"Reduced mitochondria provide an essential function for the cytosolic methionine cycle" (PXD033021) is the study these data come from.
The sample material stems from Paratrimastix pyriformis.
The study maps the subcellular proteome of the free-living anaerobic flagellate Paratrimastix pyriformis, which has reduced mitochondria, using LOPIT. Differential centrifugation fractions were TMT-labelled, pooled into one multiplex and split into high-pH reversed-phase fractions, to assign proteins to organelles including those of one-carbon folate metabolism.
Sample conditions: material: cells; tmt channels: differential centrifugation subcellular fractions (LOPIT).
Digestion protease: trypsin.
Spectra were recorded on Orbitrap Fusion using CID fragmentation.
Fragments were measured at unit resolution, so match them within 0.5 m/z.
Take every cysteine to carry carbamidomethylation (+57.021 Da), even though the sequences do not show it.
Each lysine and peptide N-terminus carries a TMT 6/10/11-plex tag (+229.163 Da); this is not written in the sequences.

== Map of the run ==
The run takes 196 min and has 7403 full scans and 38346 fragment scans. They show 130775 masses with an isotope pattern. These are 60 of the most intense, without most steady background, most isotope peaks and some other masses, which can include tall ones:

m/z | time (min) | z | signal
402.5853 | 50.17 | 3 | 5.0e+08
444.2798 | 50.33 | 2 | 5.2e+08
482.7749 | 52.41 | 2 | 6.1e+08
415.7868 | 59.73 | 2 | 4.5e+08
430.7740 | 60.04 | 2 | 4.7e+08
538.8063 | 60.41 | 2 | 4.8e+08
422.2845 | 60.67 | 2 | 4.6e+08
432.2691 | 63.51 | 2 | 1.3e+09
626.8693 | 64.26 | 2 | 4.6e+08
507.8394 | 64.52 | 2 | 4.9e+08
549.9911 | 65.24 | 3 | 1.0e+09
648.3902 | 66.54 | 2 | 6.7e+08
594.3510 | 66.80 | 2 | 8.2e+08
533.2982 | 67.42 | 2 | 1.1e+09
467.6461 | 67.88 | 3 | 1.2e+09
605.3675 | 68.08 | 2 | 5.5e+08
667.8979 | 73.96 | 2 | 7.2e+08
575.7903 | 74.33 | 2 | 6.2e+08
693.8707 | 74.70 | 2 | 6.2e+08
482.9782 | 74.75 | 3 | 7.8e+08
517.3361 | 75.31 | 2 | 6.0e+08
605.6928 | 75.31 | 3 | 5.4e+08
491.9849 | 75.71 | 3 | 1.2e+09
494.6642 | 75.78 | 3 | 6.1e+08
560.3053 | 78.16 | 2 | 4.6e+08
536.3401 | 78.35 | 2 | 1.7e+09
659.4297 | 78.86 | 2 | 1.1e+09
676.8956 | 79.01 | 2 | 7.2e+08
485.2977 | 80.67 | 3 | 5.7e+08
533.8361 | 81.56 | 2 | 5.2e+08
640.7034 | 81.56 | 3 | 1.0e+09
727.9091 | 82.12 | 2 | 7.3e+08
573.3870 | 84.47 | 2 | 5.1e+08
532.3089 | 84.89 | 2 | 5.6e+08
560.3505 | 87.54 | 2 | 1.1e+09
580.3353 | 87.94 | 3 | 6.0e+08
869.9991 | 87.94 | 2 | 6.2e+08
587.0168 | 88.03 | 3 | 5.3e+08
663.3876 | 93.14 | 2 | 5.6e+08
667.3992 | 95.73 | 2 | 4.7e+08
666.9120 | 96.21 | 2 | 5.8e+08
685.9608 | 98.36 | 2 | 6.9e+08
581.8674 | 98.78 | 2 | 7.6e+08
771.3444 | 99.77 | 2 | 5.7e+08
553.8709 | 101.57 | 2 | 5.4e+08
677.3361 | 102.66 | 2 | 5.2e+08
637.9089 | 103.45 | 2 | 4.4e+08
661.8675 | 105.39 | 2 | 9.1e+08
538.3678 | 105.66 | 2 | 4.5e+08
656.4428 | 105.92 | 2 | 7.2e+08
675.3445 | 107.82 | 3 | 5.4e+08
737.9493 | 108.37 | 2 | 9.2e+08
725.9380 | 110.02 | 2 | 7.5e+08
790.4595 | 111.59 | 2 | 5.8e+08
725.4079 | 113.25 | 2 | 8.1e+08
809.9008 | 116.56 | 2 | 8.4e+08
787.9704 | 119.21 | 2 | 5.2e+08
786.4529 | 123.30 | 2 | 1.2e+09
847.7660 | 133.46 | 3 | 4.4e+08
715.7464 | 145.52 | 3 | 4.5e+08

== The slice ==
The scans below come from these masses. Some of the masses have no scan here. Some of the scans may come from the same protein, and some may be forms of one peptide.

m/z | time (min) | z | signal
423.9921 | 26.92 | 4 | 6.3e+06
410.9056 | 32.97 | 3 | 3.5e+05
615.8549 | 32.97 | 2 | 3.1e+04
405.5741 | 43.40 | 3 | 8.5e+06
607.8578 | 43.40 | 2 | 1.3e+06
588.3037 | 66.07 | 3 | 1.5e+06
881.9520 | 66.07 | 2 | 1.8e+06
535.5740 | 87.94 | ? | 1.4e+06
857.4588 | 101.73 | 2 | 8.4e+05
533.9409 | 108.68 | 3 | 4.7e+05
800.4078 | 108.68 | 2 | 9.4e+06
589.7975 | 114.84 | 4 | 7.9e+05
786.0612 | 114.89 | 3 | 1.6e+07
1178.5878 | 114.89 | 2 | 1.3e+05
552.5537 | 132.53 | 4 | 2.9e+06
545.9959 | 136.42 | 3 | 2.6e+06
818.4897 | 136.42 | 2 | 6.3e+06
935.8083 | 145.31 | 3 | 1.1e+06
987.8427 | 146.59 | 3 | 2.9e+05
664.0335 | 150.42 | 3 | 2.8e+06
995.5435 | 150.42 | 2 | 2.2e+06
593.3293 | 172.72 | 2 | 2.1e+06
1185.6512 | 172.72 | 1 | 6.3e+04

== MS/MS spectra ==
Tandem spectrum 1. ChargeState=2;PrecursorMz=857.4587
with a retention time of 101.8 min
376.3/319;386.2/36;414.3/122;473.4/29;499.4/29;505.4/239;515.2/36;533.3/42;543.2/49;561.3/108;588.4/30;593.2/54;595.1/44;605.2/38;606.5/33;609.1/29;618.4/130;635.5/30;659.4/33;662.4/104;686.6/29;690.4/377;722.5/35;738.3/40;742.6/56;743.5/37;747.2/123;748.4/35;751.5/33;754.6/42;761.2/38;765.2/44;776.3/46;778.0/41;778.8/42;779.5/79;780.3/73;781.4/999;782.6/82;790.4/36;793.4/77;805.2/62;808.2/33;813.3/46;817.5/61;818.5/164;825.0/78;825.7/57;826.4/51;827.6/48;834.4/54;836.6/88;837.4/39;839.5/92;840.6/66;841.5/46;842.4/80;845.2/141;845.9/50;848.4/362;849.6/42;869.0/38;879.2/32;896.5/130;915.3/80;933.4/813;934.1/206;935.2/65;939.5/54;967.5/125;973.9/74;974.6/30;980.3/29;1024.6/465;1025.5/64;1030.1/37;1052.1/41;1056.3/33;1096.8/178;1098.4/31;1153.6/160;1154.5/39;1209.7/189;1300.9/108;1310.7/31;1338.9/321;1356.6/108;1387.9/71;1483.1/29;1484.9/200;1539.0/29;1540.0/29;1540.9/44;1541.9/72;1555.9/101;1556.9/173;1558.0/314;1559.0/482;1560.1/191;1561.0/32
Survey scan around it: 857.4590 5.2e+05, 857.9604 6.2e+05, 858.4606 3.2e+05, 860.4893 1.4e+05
Call: PSFEGADYIEK, probability 0.99
Source protein: 4-hydroxyphenylacetate decarboxylase-activating enzyme fusion protein (PAPYR_2001, A0ABQ8UUK9)
Peaks accounted for: 376.3 (y1), 505.4 (y2), 618.4 (y3), 781.4 (y4), 896.5 (y5), 967.5 (y6), 1024.6 (y7), 1153.6 (y8), 414.3 (b2), 561.3 (b3), 690.4 (b4), 818.5 (b6), 933.4 (b7), 1209.7 (b9), 386.2 (a2), 533.3 (a3), 662.4 (a4), 848.4 (prec-H2O++), 1025.5 (y7 iso1), 1154.5 (y8 iso1)

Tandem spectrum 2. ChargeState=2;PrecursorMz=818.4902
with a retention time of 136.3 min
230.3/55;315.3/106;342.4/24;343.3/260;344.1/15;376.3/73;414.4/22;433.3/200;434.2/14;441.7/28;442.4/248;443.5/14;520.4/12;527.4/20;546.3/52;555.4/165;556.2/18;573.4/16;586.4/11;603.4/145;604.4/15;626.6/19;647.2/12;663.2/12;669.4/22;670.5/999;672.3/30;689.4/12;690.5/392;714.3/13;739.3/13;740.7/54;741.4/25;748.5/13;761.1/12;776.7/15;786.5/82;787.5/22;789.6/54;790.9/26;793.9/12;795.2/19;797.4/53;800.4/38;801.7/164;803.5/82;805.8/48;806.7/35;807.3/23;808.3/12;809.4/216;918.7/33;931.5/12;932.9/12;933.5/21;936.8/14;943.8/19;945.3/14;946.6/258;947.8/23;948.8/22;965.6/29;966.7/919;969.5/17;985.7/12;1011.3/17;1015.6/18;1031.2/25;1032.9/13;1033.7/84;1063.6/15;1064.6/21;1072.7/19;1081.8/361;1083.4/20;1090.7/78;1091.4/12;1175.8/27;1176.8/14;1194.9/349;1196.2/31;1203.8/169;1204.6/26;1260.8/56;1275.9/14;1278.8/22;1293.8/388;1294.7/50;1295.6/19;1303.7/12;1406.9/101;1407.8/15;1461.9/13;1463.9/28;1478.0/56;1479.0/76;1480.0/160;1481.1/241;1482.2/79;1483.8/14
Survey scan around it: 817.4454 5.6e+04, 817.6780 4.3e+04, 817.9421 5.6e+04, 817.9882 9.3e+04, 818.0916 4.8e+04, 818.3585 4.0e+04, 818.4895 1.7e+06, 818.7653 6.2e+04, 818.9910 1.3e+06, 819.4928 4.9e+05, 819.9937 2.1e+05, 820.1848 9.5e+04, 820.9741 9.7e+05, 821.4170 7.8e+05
Call: IVLDFESGLGK, probability 0.99
Source protein: 4-hydroxyphenylacetate decarboxylase-activating enzyme fusion protein (PAPYR_2001, A0ABQ8UUK9)
Peaks accounted for: 376.3 (y1), 433.3 (y2), 546.3 (y3), 603.4 (y4), 690.5 (y5), 966.7 (y7), 1081.8 (y8), 1194.9 (y9), 1293.8 (y10), 343.3 (b1), 442.4 (b2), 555.4 (b3), 670.5 (b4), 946.6 (b6), 1033.7 (b7), 1090.7 (b8), 1203.8 (b9), 1260.8 (b10), 1064.6 (y8-NH3), 315.3 (a1), 414.4 (a2), 789.6 (a5), 918.7 (a6), 1175.8 (a9), 809.4 (prec-H2O++), 434.2 (y2 iso1), 443.5 (b2 iso1), 556.2 (b3 iso1), 604.4 (y4 iso1), 947.8 (b6 iso1), 1294.7 (y10 iso1)

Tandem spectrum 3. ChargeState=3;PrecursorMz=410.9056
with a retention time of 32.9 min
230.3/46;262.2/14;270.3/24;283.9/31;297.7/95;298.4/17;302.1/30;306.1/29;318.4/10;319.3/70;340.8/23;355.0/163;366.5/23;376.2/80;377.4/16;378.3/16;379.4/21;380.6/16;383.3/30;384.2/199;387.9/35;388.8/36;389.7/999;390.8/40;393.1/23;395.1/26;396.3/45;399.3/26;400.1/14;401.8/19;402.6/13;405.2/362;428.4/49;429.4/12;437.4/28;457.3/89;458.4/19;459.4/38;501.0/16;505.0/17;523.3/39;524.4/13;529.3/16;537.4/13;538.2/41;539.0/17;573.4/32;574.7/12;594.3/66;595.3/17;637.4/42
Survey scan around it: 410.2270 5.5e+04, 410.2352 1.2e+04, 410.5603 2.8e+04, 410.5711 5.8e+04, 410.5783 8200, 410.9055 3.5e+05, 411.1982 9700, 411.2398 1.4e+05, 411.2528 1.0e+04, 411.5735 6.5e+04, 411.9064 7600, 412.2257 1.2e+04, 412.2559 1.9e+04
Call: GGLHNM[+15.9949]K, probability 0.90
Source protein: 4-hydroxyphenylacetate decarboxylase-activating enzyme fusion protein (PAPYR_2001, A0ABQ8UUK9)
Peaks accounted for: 376.2 (y1), 523.3 (y2), 637.4 (y3), 387.9 (y4++), 457.3 (b3), 594.3 (b4), 297.7 (b4++), 355.0 (b5++), 405.2 (prec-H2O+++), 458.4 (b3 iso1), 524.4 (y2 iso1), 595.3 (b4 iso1)

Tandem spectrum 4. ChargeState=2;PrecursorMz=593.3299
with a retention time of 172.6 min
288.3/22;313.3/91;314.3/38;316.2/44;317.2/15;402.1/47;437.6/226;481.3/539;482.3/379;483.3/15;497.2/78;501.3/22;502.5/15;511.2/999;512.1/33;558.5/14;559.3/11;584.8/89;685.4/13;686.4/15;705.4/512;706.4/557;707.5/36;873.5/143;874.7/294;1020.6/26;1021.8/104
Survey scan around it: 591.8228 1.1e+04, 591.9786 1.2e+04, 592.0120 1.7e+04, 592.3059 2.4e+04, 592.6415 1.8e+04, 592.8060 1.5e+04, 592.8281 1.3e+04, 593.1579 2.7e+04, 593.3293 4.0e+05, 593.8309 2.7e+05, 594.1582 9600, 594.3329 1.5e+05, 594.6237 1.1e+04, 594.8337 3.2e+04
Call: TGLGFPAFF, probability 0.99
Source protein: 4-hydroxyphenylacetate decarboxylase-activating enzyme fusion protein (PAPYR_2001, A0ABQ8UUK9)
Peaks accounted for: 313.3 (y2), 481.3 (y4), 501.3 (b3), 558.5 (b4), 705.4 (b5), 873.5 (b7), 1020.6 (b8)

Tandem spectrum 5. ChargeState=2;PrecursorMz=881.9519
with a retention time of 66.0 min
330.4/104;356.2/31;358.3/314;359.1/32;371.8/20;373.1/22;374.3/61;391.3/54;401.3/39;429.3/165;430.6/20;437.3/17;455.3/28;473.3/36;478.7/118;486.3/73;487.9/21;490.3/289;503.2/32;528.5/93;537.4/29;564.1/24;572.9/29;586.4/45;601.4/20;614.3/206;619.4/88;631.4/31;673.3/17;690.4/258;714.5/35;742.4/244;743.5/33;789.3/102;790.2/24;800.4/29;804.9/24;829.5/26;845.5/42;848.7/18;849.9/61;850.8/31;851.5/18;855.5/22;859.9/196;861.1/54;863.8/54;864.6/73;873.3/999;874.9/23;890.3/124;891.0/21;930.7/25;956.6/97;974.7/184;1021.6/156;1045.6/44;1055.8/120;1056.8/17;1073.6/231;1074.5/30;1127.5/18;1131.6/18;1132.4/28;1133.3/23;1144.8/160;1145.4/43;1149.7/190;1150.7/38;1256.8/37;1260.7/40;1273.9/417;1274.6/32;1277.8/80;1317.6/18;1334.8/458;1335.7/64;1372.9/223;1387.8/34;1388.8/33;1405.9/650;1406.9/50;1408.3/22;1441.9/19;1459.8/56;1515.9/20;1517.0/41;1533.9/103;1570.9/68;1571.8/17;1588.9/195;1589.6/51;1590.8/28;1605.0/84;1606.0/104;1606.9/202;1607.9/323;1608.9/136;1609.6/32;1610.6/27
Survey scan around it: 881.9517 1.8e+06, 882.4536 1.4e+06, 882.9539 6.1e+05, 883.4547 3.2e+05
Call: QAGQQMTVAEVSER, probability 0.99
Source protein: 4-hydroxyphenylacetate decarboxylase-activating enzyme fusion protein (PAPYR_2001, A0ABQ8UUK9)
Peaks accounted for: 391.3 (y3), 490.3 (y4), 619.4 (y5), 690.4 (y6), 789.3 (y7), 890.3 (y8), 1021.6 (y9), 1149.7 (y10), 1277.8 (y11), 1334.8 (y12), 1405.9 (y13), 358.3 (b1), 429.3 (b2), 486.3 (b3), 614.3 (b4), 742.4 (b5), 974.7 (b7), 1073.6 (b8), 1144.8 (b9), 1273.9 (b10), 1372.9 (b11), 1459.8 (b12), 1588.9 (b13), 374.3 (y3-NH3), 473.3 (y4-NH3), 601.4 (y5-H2O), 1131.6 (y10-H2O), 1260.7 (y11-NH3), 1387.8 (y13-H2O), 855.5 (b6-H2O), 956.6 (b7-H2O), 1055.8 (b8-H2O), 1256.8 (b10-NH3), 1441.9 (b12-H2O), 1570.9 (b13-H2O), 330.4 (a1), 401.3 (a2), 586.4 (a4), 714.5 (a5), 845.5 (a6), 1045.6 (a8), 873.3 (prec-H2O++), 359.1 (b1 iso1), 743.5 (b5 iso1), 790.2 (y7 iso1), 1074.5 (b8 iso1), 1150.7 (y10 iso1), 1335.7 (y12 iso1), 1406.9 (y13 iso1)

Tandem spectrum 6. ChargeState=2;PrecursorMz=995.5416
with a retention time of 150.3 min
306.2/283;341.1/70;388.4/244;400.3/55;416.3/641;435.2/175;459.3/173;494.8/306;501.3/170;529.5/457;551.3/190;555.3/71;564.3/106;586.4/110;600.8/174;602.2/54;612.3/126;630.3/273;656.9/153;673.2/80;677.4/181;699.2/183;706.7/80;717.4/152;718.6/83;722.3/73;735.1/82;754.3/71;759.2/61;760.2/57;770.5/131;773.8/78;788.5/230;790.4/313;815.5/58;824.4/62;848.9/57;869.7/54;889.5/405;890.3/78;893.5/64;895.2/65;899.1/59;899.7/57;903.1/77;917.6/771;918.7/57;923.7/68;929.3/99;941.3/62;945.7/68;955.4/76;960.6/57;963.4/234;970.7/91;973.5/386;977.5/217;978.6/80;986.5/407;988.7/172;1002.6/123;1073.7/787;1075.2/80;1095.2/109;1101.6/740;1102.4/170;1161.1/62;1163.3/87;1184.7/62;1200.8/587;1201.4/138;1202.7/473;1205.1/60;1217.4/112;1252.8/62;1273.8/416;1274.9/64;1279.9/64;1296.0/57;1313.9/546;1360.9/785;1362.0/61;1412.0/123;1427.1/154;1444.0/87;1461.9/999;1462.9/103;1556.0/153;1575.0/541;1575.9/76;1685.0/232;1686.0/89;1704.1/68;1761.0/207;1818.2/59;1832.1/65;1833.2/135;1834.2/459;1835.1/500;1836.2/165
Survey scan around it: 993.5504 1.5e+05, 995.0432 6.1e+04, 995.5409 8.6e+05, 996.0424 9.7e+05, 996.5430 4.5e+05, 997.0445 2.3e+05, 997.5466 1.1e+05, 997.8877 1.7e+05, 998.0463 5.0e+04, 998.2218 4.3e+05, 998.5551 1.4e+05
Call: GEITSAEALVLLEEMR, probability 0.99
Source protein: 4-hydroxyphenylacetate decarboxylase-activating enzyme fusion protein (PAPYR_2001, A0ABQ8UUK9)
Peaks accounted for: 306.2 (y2), 435.2 (y3), 564.3 (y4), 677.4 (y5), 790.4 (y6), 889.5 (y7), 1002.6 (y8), 1073.7 (y9), 1202.7 (y10), 1273.8 (y11), 1360.9 (y12), 1461.9 (y13), 1575.0 (y14), 1704.1 (y15), 416.3 (b2), 529.5 (b3), 630.3 (b4), 717.4 (b5), 788.5 (b6), 917.6 (b7), 988.7 (b8), 1101.6 (b9), 1200.8 (b10), 1313.9 (b11), 1427.1 (b12), 1556.0 (b13), 1685.0 (b14), 1184.7 (y10-H2O), 612.3 (b4-H2O), 770.5 (b6-H2O), 899.7 (b7-H2O), 970.7 (b8-H2O), 1296.0 (b11-H2O), 388.4 (a2), 501.3 (a3), 960.6 (a8), 986.5 (prec-H2O++), 890.3 (y7 iso1), 918.7 (b7 iso1), 1274.9 (y11 iso1), 1362.0 (y12 iso1), 1462.9 (y13 iso1), 1575.9 (y14 iso1), 1686.0 (b14 iso1)

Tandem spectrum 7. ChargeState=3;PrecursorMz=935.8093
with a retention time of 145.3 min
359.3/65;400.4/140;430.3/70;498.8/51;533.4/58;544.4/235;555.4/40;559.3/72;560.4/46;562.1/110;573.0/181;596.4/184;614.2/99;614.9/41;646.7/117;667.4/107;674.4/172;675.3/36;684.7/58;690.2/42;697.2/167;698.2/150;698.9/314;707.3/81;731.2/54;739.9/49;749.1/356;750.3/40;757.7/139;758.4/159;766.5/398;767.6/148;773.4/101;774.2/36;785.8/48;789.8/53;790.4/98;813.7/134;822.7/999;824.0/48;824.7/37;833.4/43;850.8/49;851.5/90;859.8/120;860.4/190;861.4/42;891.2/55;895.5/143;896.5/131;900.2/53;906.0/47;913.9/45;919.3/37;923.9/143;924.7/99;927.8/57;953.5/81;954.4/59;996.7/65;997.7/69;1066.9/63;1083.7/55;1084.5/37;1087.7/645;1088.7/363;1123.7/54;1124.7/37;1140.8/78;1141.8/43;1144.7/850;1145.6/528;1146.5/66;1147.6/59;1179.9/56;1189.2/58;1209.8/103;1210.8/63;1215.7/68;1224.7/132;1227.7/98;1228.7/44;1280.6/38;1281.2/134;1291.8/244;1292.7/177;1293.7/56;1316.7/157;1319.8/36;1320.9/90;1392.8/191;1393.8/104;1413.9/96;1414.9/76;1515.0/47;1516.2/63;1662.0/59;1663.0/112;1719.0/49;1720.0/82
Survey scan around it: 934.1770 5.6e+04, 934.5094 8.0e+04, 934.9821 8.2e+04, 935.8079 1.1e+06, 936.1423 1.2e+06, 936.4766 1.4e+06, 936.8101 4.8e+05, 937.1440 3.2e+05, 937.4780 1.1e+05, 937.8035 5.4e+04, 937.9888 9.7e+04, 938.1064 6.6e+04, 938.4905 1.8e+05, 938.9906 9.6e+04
Call: GIPVAVETSGSWTFGPGCVDEALAR, probability 0.99
Source protein: 4-hydroxyphenylacetate decarboxylase-activating enzyme fusion protein (PAPYR_2001, A0ABQ8UUK9)
Peaks accounted for: 359.3 (y3), 430.3 (y4), 559.3 (y5), 674.4 (y6), 773.4 (y7), 1087.7 (y10), 544.4 (y10++), 1144.7 (y11), 573.0 (y11++), 1291.8 (y12), 646.7 (y12++), 1392.8 (y13), 697.2 (y13++), 400.4 (b2), 596.4 (b4), 667.4 (b5), 766.5 (b6), 895.5 (b7), 996.7 (b8), 1083.7 (b9), 1140.8 (b10), 1227.7 (b11), 1413.9 (b12), 707.3 (b12++), 1515.0 (b13), 1662.0 (b14), 1719.0 (b15), 860.4 (b15++), 1209.8 (b11-H2O), 749.1 (b13-H2O++), 822.7 (b14-H2O++), 675.3 (y6 iso1), 767.6 (b6 iso1), 774.2 (y7 iso1), 1084.5 (b9 iso1), 1088.7 (y10 iso1), 1141.8 (b10 iso1), 1145.6 (y11 iso1), 1210.8 (b11-H2O iso1), 1228.7 (b11 iso1), 1292.7 (y12 iso1), 1393.8 (y13 iso1), 1414.9 (b12 iso1)

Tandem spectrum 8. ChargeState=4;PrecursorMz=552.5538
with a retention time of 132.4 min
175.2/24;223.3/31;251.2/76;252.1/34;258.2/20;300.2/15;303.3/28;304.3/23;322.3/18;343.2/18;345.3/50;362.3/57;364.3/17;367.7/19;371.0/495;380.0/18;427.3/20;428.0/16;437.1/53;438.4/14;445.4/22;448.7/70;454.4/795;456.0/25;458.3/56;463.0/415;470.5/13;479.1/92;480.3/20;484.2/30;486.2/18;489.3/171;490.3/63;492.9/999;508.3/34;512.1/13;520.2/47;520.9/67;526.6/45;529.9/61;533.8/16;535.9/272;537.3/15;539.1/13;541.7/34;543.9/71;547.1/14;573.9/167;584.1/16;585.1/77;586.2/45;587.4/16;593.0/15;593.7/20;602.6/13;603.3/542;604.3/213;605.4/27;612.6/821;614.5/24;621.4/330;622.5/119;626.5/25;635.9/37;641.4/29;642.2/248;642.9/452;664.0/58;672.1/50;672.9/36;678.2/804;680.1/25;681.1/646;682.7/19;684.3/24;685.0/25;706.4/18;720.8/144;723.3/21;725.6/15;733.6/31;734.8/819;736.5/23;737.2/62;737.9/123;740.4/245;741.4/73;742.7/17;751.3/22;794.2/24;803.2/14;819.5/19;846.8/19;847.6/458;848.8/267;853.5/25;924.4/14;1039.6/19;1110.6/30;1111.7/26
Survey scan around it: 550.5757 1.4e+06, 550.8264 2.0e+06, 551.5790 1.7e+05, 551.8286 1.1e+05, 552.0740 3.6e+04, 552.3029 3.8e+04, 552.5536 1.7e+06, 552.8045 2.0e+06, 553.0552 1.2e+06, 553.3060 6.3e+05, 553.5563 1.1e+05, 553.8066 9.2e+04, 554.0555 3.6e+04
Call: DLYLLHLADAIHNWQR, probability 0.99
Source protein: 4-hydroxyphenylacetate decarboxylase-activating enzyme fusion protein (PAPYR_2001, A0ABQ8UUK9)
Peaks accounted for: 175.2 (y1), 303.3 (y2), 489.3 (y3), 603.3 (y4), 740.4 (y5), 853.5 (y6), 427.3 (y6++), 463.0 (y7++), 1039.6 (y8), 520.2 (y8++), 1110.6 (y9), 612.6 (y10++), 681.1 (y11++), 454.4 (y11+++), 345.3 (b1), 458.3 (b2), 621.4 (b3), 847.6 (b5), 492.9 (b6++), 642.2 (b9++), 678.2 (b10++), 734.8 (b11++), 535.9 (b12+++), 573.9 (b13+++), 723.3 (y5-NH3), 371.0 (y9+++ or y5++), 490.3 (y3 iso1), 604.3 (y4 iso1), 622.5 (b3 iso1), 741.4 (y5 iso1), 1111.7 (y9 iso1)

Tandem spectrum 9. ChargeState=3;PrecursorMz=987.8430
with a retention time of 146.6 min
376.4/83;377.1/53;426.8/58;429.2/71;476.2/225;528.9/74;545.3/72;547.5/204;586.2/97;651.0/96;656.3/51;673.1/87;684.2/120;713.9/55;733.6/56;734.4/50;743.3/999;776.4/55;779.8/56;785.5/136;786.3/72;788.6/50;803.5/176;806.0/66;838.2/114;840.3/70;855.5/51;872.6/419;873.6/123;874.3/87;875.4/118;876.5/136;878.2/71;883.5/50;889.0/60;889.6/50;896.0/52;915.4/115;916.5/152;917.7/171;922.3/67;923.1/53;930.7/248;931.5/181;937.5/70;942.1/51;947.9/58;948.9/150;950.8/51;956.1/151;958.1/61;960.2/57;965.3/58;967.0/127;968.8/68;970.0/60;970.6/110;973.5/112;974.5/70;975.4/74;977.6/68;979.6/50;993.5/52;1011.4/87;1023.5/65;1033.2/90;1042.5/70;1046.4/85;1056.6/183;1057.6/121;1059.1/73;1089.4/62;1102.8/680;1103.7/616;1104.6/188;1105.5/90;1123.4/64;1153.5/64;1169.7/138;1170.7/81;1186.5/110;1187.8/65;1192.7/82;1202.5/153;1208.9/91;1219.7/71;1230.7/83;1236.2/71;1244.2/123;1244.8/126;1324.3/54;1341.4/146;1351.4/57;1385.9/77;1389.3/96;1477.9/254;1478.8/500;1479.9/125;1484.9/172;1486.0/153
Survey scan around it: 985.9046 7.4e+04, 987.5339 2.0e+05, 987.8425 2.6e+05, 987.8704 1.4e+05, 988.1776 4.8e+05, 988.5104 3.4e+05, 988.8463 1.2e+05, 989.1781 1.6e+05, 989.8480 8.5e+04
Call: AQLNFLGEPYDPSMLAISTHAPFGR, probability 0.99
Source protein: 4-hydroxyphenylacetate decarboxylase-activating enzyme fusion protein (PAPYR_2001, A0ABQ8UUK9)
Peaks accounted for: 547.5 (y5), 785.5 (y7), 872.6 (y8), 1056.6 (y10), 528.9 (y10++), 1169.7 (y11), 651.0 (y12++), 1484.9 (y14), 743.3 (y14++), 930.7 (y17++), 803.5 (b5), 916.5 (b6), 1102.8 (b8), 1477.9 (b11), 855.5 (y8-NH3), 873.6 (y8 iso1), 1057.6 (y10 iso1), 1170.7 (y11 iso1), 1486.0 (y14 iso1)

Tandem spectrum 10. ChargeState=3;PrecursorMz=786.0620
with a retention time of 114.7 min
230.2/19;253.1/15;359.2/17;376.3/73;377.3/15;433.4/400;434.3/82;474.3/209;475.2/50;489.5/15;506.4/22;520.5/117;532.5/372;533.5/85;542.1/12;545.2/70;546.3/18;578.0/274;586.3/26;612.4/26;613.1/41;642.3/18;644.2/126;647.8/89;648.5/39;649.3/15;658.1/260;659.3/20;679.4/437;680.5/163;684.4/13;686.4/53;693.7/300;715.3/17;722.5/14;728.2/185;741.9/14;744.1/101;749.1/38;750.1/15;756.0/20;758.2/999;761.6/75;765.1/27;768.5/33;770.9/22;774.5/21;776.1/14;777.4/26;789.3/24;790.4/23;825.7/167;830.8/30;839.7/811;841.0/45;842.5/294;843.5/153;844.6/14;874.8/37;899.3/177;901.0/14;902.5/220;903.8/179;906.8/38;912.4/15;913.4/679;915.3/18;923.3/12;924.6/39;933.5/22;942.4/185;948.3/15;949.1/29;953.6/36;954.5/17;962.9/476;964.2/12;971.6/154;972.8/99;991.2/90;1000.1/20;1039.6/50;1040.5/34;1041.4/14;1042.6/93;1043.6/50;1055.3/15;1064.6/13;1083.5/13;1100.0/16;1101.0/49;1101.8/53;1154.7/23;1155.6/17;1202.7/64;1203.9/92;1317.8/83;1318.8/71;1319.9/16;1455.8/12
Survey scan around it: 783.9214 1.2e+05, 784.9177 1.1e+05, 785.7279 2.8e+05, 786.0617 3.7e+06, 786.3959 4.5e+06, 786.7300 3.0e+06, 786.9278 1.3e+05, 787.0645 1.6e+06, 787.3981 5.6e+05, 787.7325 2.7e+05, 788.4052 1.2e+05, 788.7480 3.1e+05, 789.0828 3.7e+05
Call: EDAPFLHDCAEYFVGK, probability 0.99
Source protein: 4-hydroxyphenylacetate decarboxylase-activating enzyme fusion protein (PAPYR_2001, A0ABQ8UUK9)
Peaks accounted for: 376.3 (y1), 433.4 (y2), 532.5 (y3), 679.4 (y4), 842.5 (y5), 971.6 (y6), 1042.6 (y7), 1202.7 (y8), 1317.8 (y9), 728.2 (y10++), 942.4 (y14++), 474.3 (b2), 545.2 (b3), 789.3 (b5), 902.5 (b6), 1039.6 (b7), 520.5 (b7++), 1154.7 (b8), 578.0 (b8++), 658.1 (b9++), 693.7 (b10++), 758.2 (b11++), 839.7 (b12++), 913.4 (b13++), 962.9 (b14++), 991.2 (b15++), 377.3 (y1 iso1), 434.3 (y2 iso1), 475.2 (b2 iso1), 533.5 (y3 iso1), 546.3 (b3 iso1), 680.5 (y4 iso1), 843.5 (y5 iso1), 1040.5 (b7 iso1), 1043.6 (y7 iso1), 1155.6 (b8 iso1), 1318.8 (y9 iso1)

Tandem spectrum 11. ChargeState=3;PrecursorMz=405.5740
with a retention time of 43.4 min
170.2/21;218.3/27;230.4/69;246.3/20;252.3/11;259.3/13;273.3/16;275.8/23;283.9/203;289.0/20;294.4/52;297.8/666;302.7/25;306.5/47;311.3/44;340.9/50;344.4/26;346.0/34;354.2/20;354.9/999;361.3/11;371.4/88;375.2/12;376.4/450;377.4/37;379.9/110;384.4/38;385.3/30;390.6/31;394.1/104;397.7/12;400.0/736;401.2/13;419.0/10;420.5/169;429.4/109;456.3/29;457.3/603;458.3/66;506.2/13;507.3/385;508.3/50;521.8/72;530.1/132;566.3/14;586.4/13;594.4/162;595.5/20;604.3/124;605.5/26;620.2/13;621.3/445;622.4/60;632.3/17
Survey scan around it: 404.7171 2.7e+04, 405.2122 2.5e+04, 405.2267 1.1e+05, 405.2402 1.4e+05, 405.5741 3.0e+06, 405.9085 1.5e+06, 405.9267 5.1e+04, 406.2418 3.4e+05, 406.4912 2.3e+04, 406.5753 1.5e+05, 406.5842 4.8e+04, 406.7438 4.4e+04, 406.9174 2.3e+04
Against scan 3, this peptide measures about 15.99 Da lighter. The peaks in common include scan 3's b3, b4, b4++, b5++ and y1. Moved by the same mass, divided by the ion's charge: that scan's y2 to 507.3, y3 to 621.3, y4++ to 379.9.
Call: GGLHNMK, probability 0.95
Source protein: 4-hydroxyphenylacetate decarboxylase-activating enzyme fusion protein (PAPYR_2001, A0ABQ8UUK9)
Peaks accounted for: 376.4 (y1), 507.3 (y2), 621.3 (y3), 379.9 (y4++), 344.4 (b2), 457.3 (b3), 594.4 (b4), 297.8 (b4++), 354.9 (b5++), 420.5 (b6++), 604.3 (y3-NH3), 429.4 (a3), 377.4 (y1 iso1), 458.3 (b3 iso1), 508.3 (y2 iso1), 595.5 (b4 iso1), 605.5 (y3-NH3 iso1), 622.4 (y3 iso1)

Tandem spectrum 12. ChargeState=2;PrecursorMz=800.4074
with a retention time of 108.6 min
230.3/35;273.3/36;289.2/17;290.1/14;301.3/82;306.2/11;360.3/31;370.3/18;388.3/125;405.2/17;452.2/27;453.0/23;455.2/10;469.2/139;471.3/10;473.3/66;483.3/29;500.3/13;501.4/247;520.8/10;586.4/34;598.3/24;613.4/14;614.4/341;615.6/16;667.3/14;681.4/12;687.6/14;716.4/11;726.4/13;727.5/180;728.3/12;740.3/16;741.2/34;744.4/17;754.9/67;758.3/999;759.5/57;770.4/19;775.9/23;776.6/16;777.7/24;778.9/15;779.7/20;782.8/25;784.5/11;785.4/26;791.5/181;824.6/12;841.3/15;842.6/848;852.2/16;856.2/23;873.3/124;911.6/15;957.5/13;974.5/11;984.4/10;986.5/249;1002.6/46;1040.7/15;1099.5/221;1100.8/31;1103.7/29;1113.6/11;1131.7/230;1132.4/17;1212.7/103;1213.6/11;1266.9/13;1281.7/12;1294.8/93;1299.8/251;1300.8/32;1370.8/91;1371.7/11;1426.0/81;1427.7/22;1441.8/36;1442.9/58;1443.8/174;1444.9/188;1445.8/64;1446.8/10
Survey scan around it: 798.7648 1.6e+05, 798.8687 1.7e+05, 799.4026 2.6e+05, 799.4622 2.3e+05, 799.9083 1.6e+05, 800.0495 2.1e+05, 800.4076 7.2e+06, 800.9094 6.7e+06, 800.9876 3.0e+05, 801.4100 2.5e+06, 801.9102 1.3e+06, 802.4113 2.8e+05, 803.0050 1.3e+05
Call: ASLIIDCEYMR, probability 0.99
Source protein: 4-hydroxyphenylacetate decarboxylase-activating enzyme fusion protein (PAPYR_2001, A0ABQ8UUK9)
Peaks accounted for: 469.2 (y3), 598.3 (y4), 758.3 (y5), 873.3 (y6), 986.5 (y7), 1099.5 (y8), 1212.7 (y9), 1299.8 (y10), 301.3 (b1), 388.3 (b2), 501.4 (b3), 614.4 (b4), 727.5 (b5), 842.6 (b6), 1002.6 (b7), 1131.7 (b8), 1294.8 (b9), 1426.0 (b10), 452.2 (y3-NH3), 741.2 (y5-NH3), 856.2 (y6-NH3), 483.3 (b3-H2O), 273.3 (a1), 360.3 (a2), 473.3 (a3), 586.4 (a4), 1103.7 (a8), 791.5 (prec-H2O++), 615.6 (b4 iso1), 1213.6 (y9 iso1), 1300.8 (y10 iso1)

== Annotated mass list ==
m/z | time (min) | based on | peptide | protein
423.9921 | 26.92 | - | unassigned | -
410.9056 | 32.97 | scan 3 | GGLHNM[+15.9949]K | 4-hydroxyphenylacetate decarboxylase-activating enzyme fusion protein (A0ABQ8UUK9)
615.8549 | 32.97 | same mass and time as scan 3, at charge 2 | GGLHNM[+15.9949]K | 4-hydroxyphenylacetate decarboxylase-activating enzyme fusion protein (A0ABQ8UUK9)
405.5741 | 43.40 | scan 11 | GGLHNMK | 4-hydroxyphenylacetate decarboxylase-activating enzyme fusion protein (A0ABQ8UUK9)
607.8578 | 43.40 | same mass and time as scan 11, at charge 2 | GGLHNMK | 4-hydroxyphenylacetate decarboxylase-activating enzyme fusion protein (A0ABQ8UUK9)
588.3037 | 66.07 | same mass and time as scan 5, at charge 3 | QAGQQMTVAEVSER | 4-hydroxyphenylacetate decarboxylase-activating enzyme fusion protein (A0ABQ8UUK9)
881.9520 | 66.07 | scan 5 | QAGQQMTVAEVSER | 4-hydroxyphenylacetate decarboxylase-activating enzyme fusion protein (A0ABQ8UUK9)
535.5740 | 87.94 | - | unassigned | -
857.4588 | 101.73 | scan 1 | PSFEGADYIEK | 4-hydroxyphenylacetate decarboxylase-activating enzyme fusion protein (A0ABQ8UUK9)
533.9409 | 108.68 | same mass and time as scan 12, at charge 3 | ASLIIDCEYMR | 4-hydroxyphenylacetate decarboxylase-activating enzyme fusion protein (A0ABQ8UUK9)
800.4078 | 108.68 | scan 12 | ASLIIDCEYMR | 4-hydroxyphenylacetate decarboxylase-activating enzyme fusion protein (A0ABQ8UUK9)
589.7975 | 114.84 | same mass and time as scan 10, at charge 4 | EDAPFLHDCAEYFVGK | 4-hydroxyphenylacetate decarboxylase-activating enzyme fusion protein (A0ABQ8UUK9)
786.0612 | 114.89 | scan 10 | EDAPFLHDCAEYFVGK | 4-hydroxyphenylacetate decarboxylase-activating enzyme fusion protein (A0ABQ8UUK9)
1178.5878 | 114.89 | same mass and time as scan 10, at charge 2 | EDAPFLHDCAEYFVGK | 4-hydroxyphenylacetate decarboxylase-activating enzyme fusion protein (A0ABQ8UUK9)
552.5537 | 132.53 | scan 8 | DLYLLHLADAIHNWQR | 4-hydroxyphenylacetate decarboxylase-activating enzyme fusion protein (A0ABQ8UUK9)
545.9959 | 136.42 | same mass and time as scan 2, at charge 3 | IVLDFESGLGK | 4-hydroxyphenylacetate decarboxylase-activating enzyme fusion protein (A0ABQ8UUK9)
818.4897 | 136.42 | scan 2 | IVLDFESGLGK | 4-hydroxyphenylacetate decarboxylase-activating enzyme fusion protein (A0ABQ8UUK9)
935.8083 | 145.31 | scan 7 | GIPVAVETSGSWTFGPGCVDEALAR | 4-hydroxyphenylacetate decarboxylase-activating enzyme fusion protein (A0ABQ8UUK9)
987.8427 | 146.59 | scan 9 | AQLNFLGEPYDPSMLAISTHAPFGR | 4-hydroxyphenylacetate decarboxylase-activating enzyme fusion protein (A0ABQ8UUK9)
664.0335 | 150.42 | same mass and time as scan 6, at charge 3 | GEITSAEALVLLEEMR | 4-hydroxyphenylacetate decarboxylase-activating enzyme fusion protein (A0ABQ8UUK9)
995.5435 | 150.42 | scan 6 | GEITSAEALVLLEEMR | 4-hydroxyphenylacetate decarboxylase-activating enzyme fusion protein (A0ABQ8UUK9)
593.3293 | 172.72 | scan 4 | TGLGFPAFF | 4-hydroxyphenylacetate decarboxylase-activating enzyme fusion protein (A0ABQ8UUK9)
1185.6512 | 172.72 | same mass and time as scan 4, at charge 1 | TGLGFPAFF | 4-hydroxyphenylacetate decarboxylase-activating enzyme fusion protein (A0ABQ8UUK9)

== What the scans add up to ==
- Scans 1, 2, 3, 4, 5, 6, 7, 8, 9, 10, 11 and 12: 11 peptides of 4-hydroxyphenylacetate decarboxylase-activating enzyme fusion protein (PAPYR_2001, A0ABQ8UUK9). These scans cover residues 5-15, 124-139, 151-161, 180-190, 318-333, 415-423, 506-521, 642-666, 714-720, 940-953 and 995-1019 of its 1169 residues.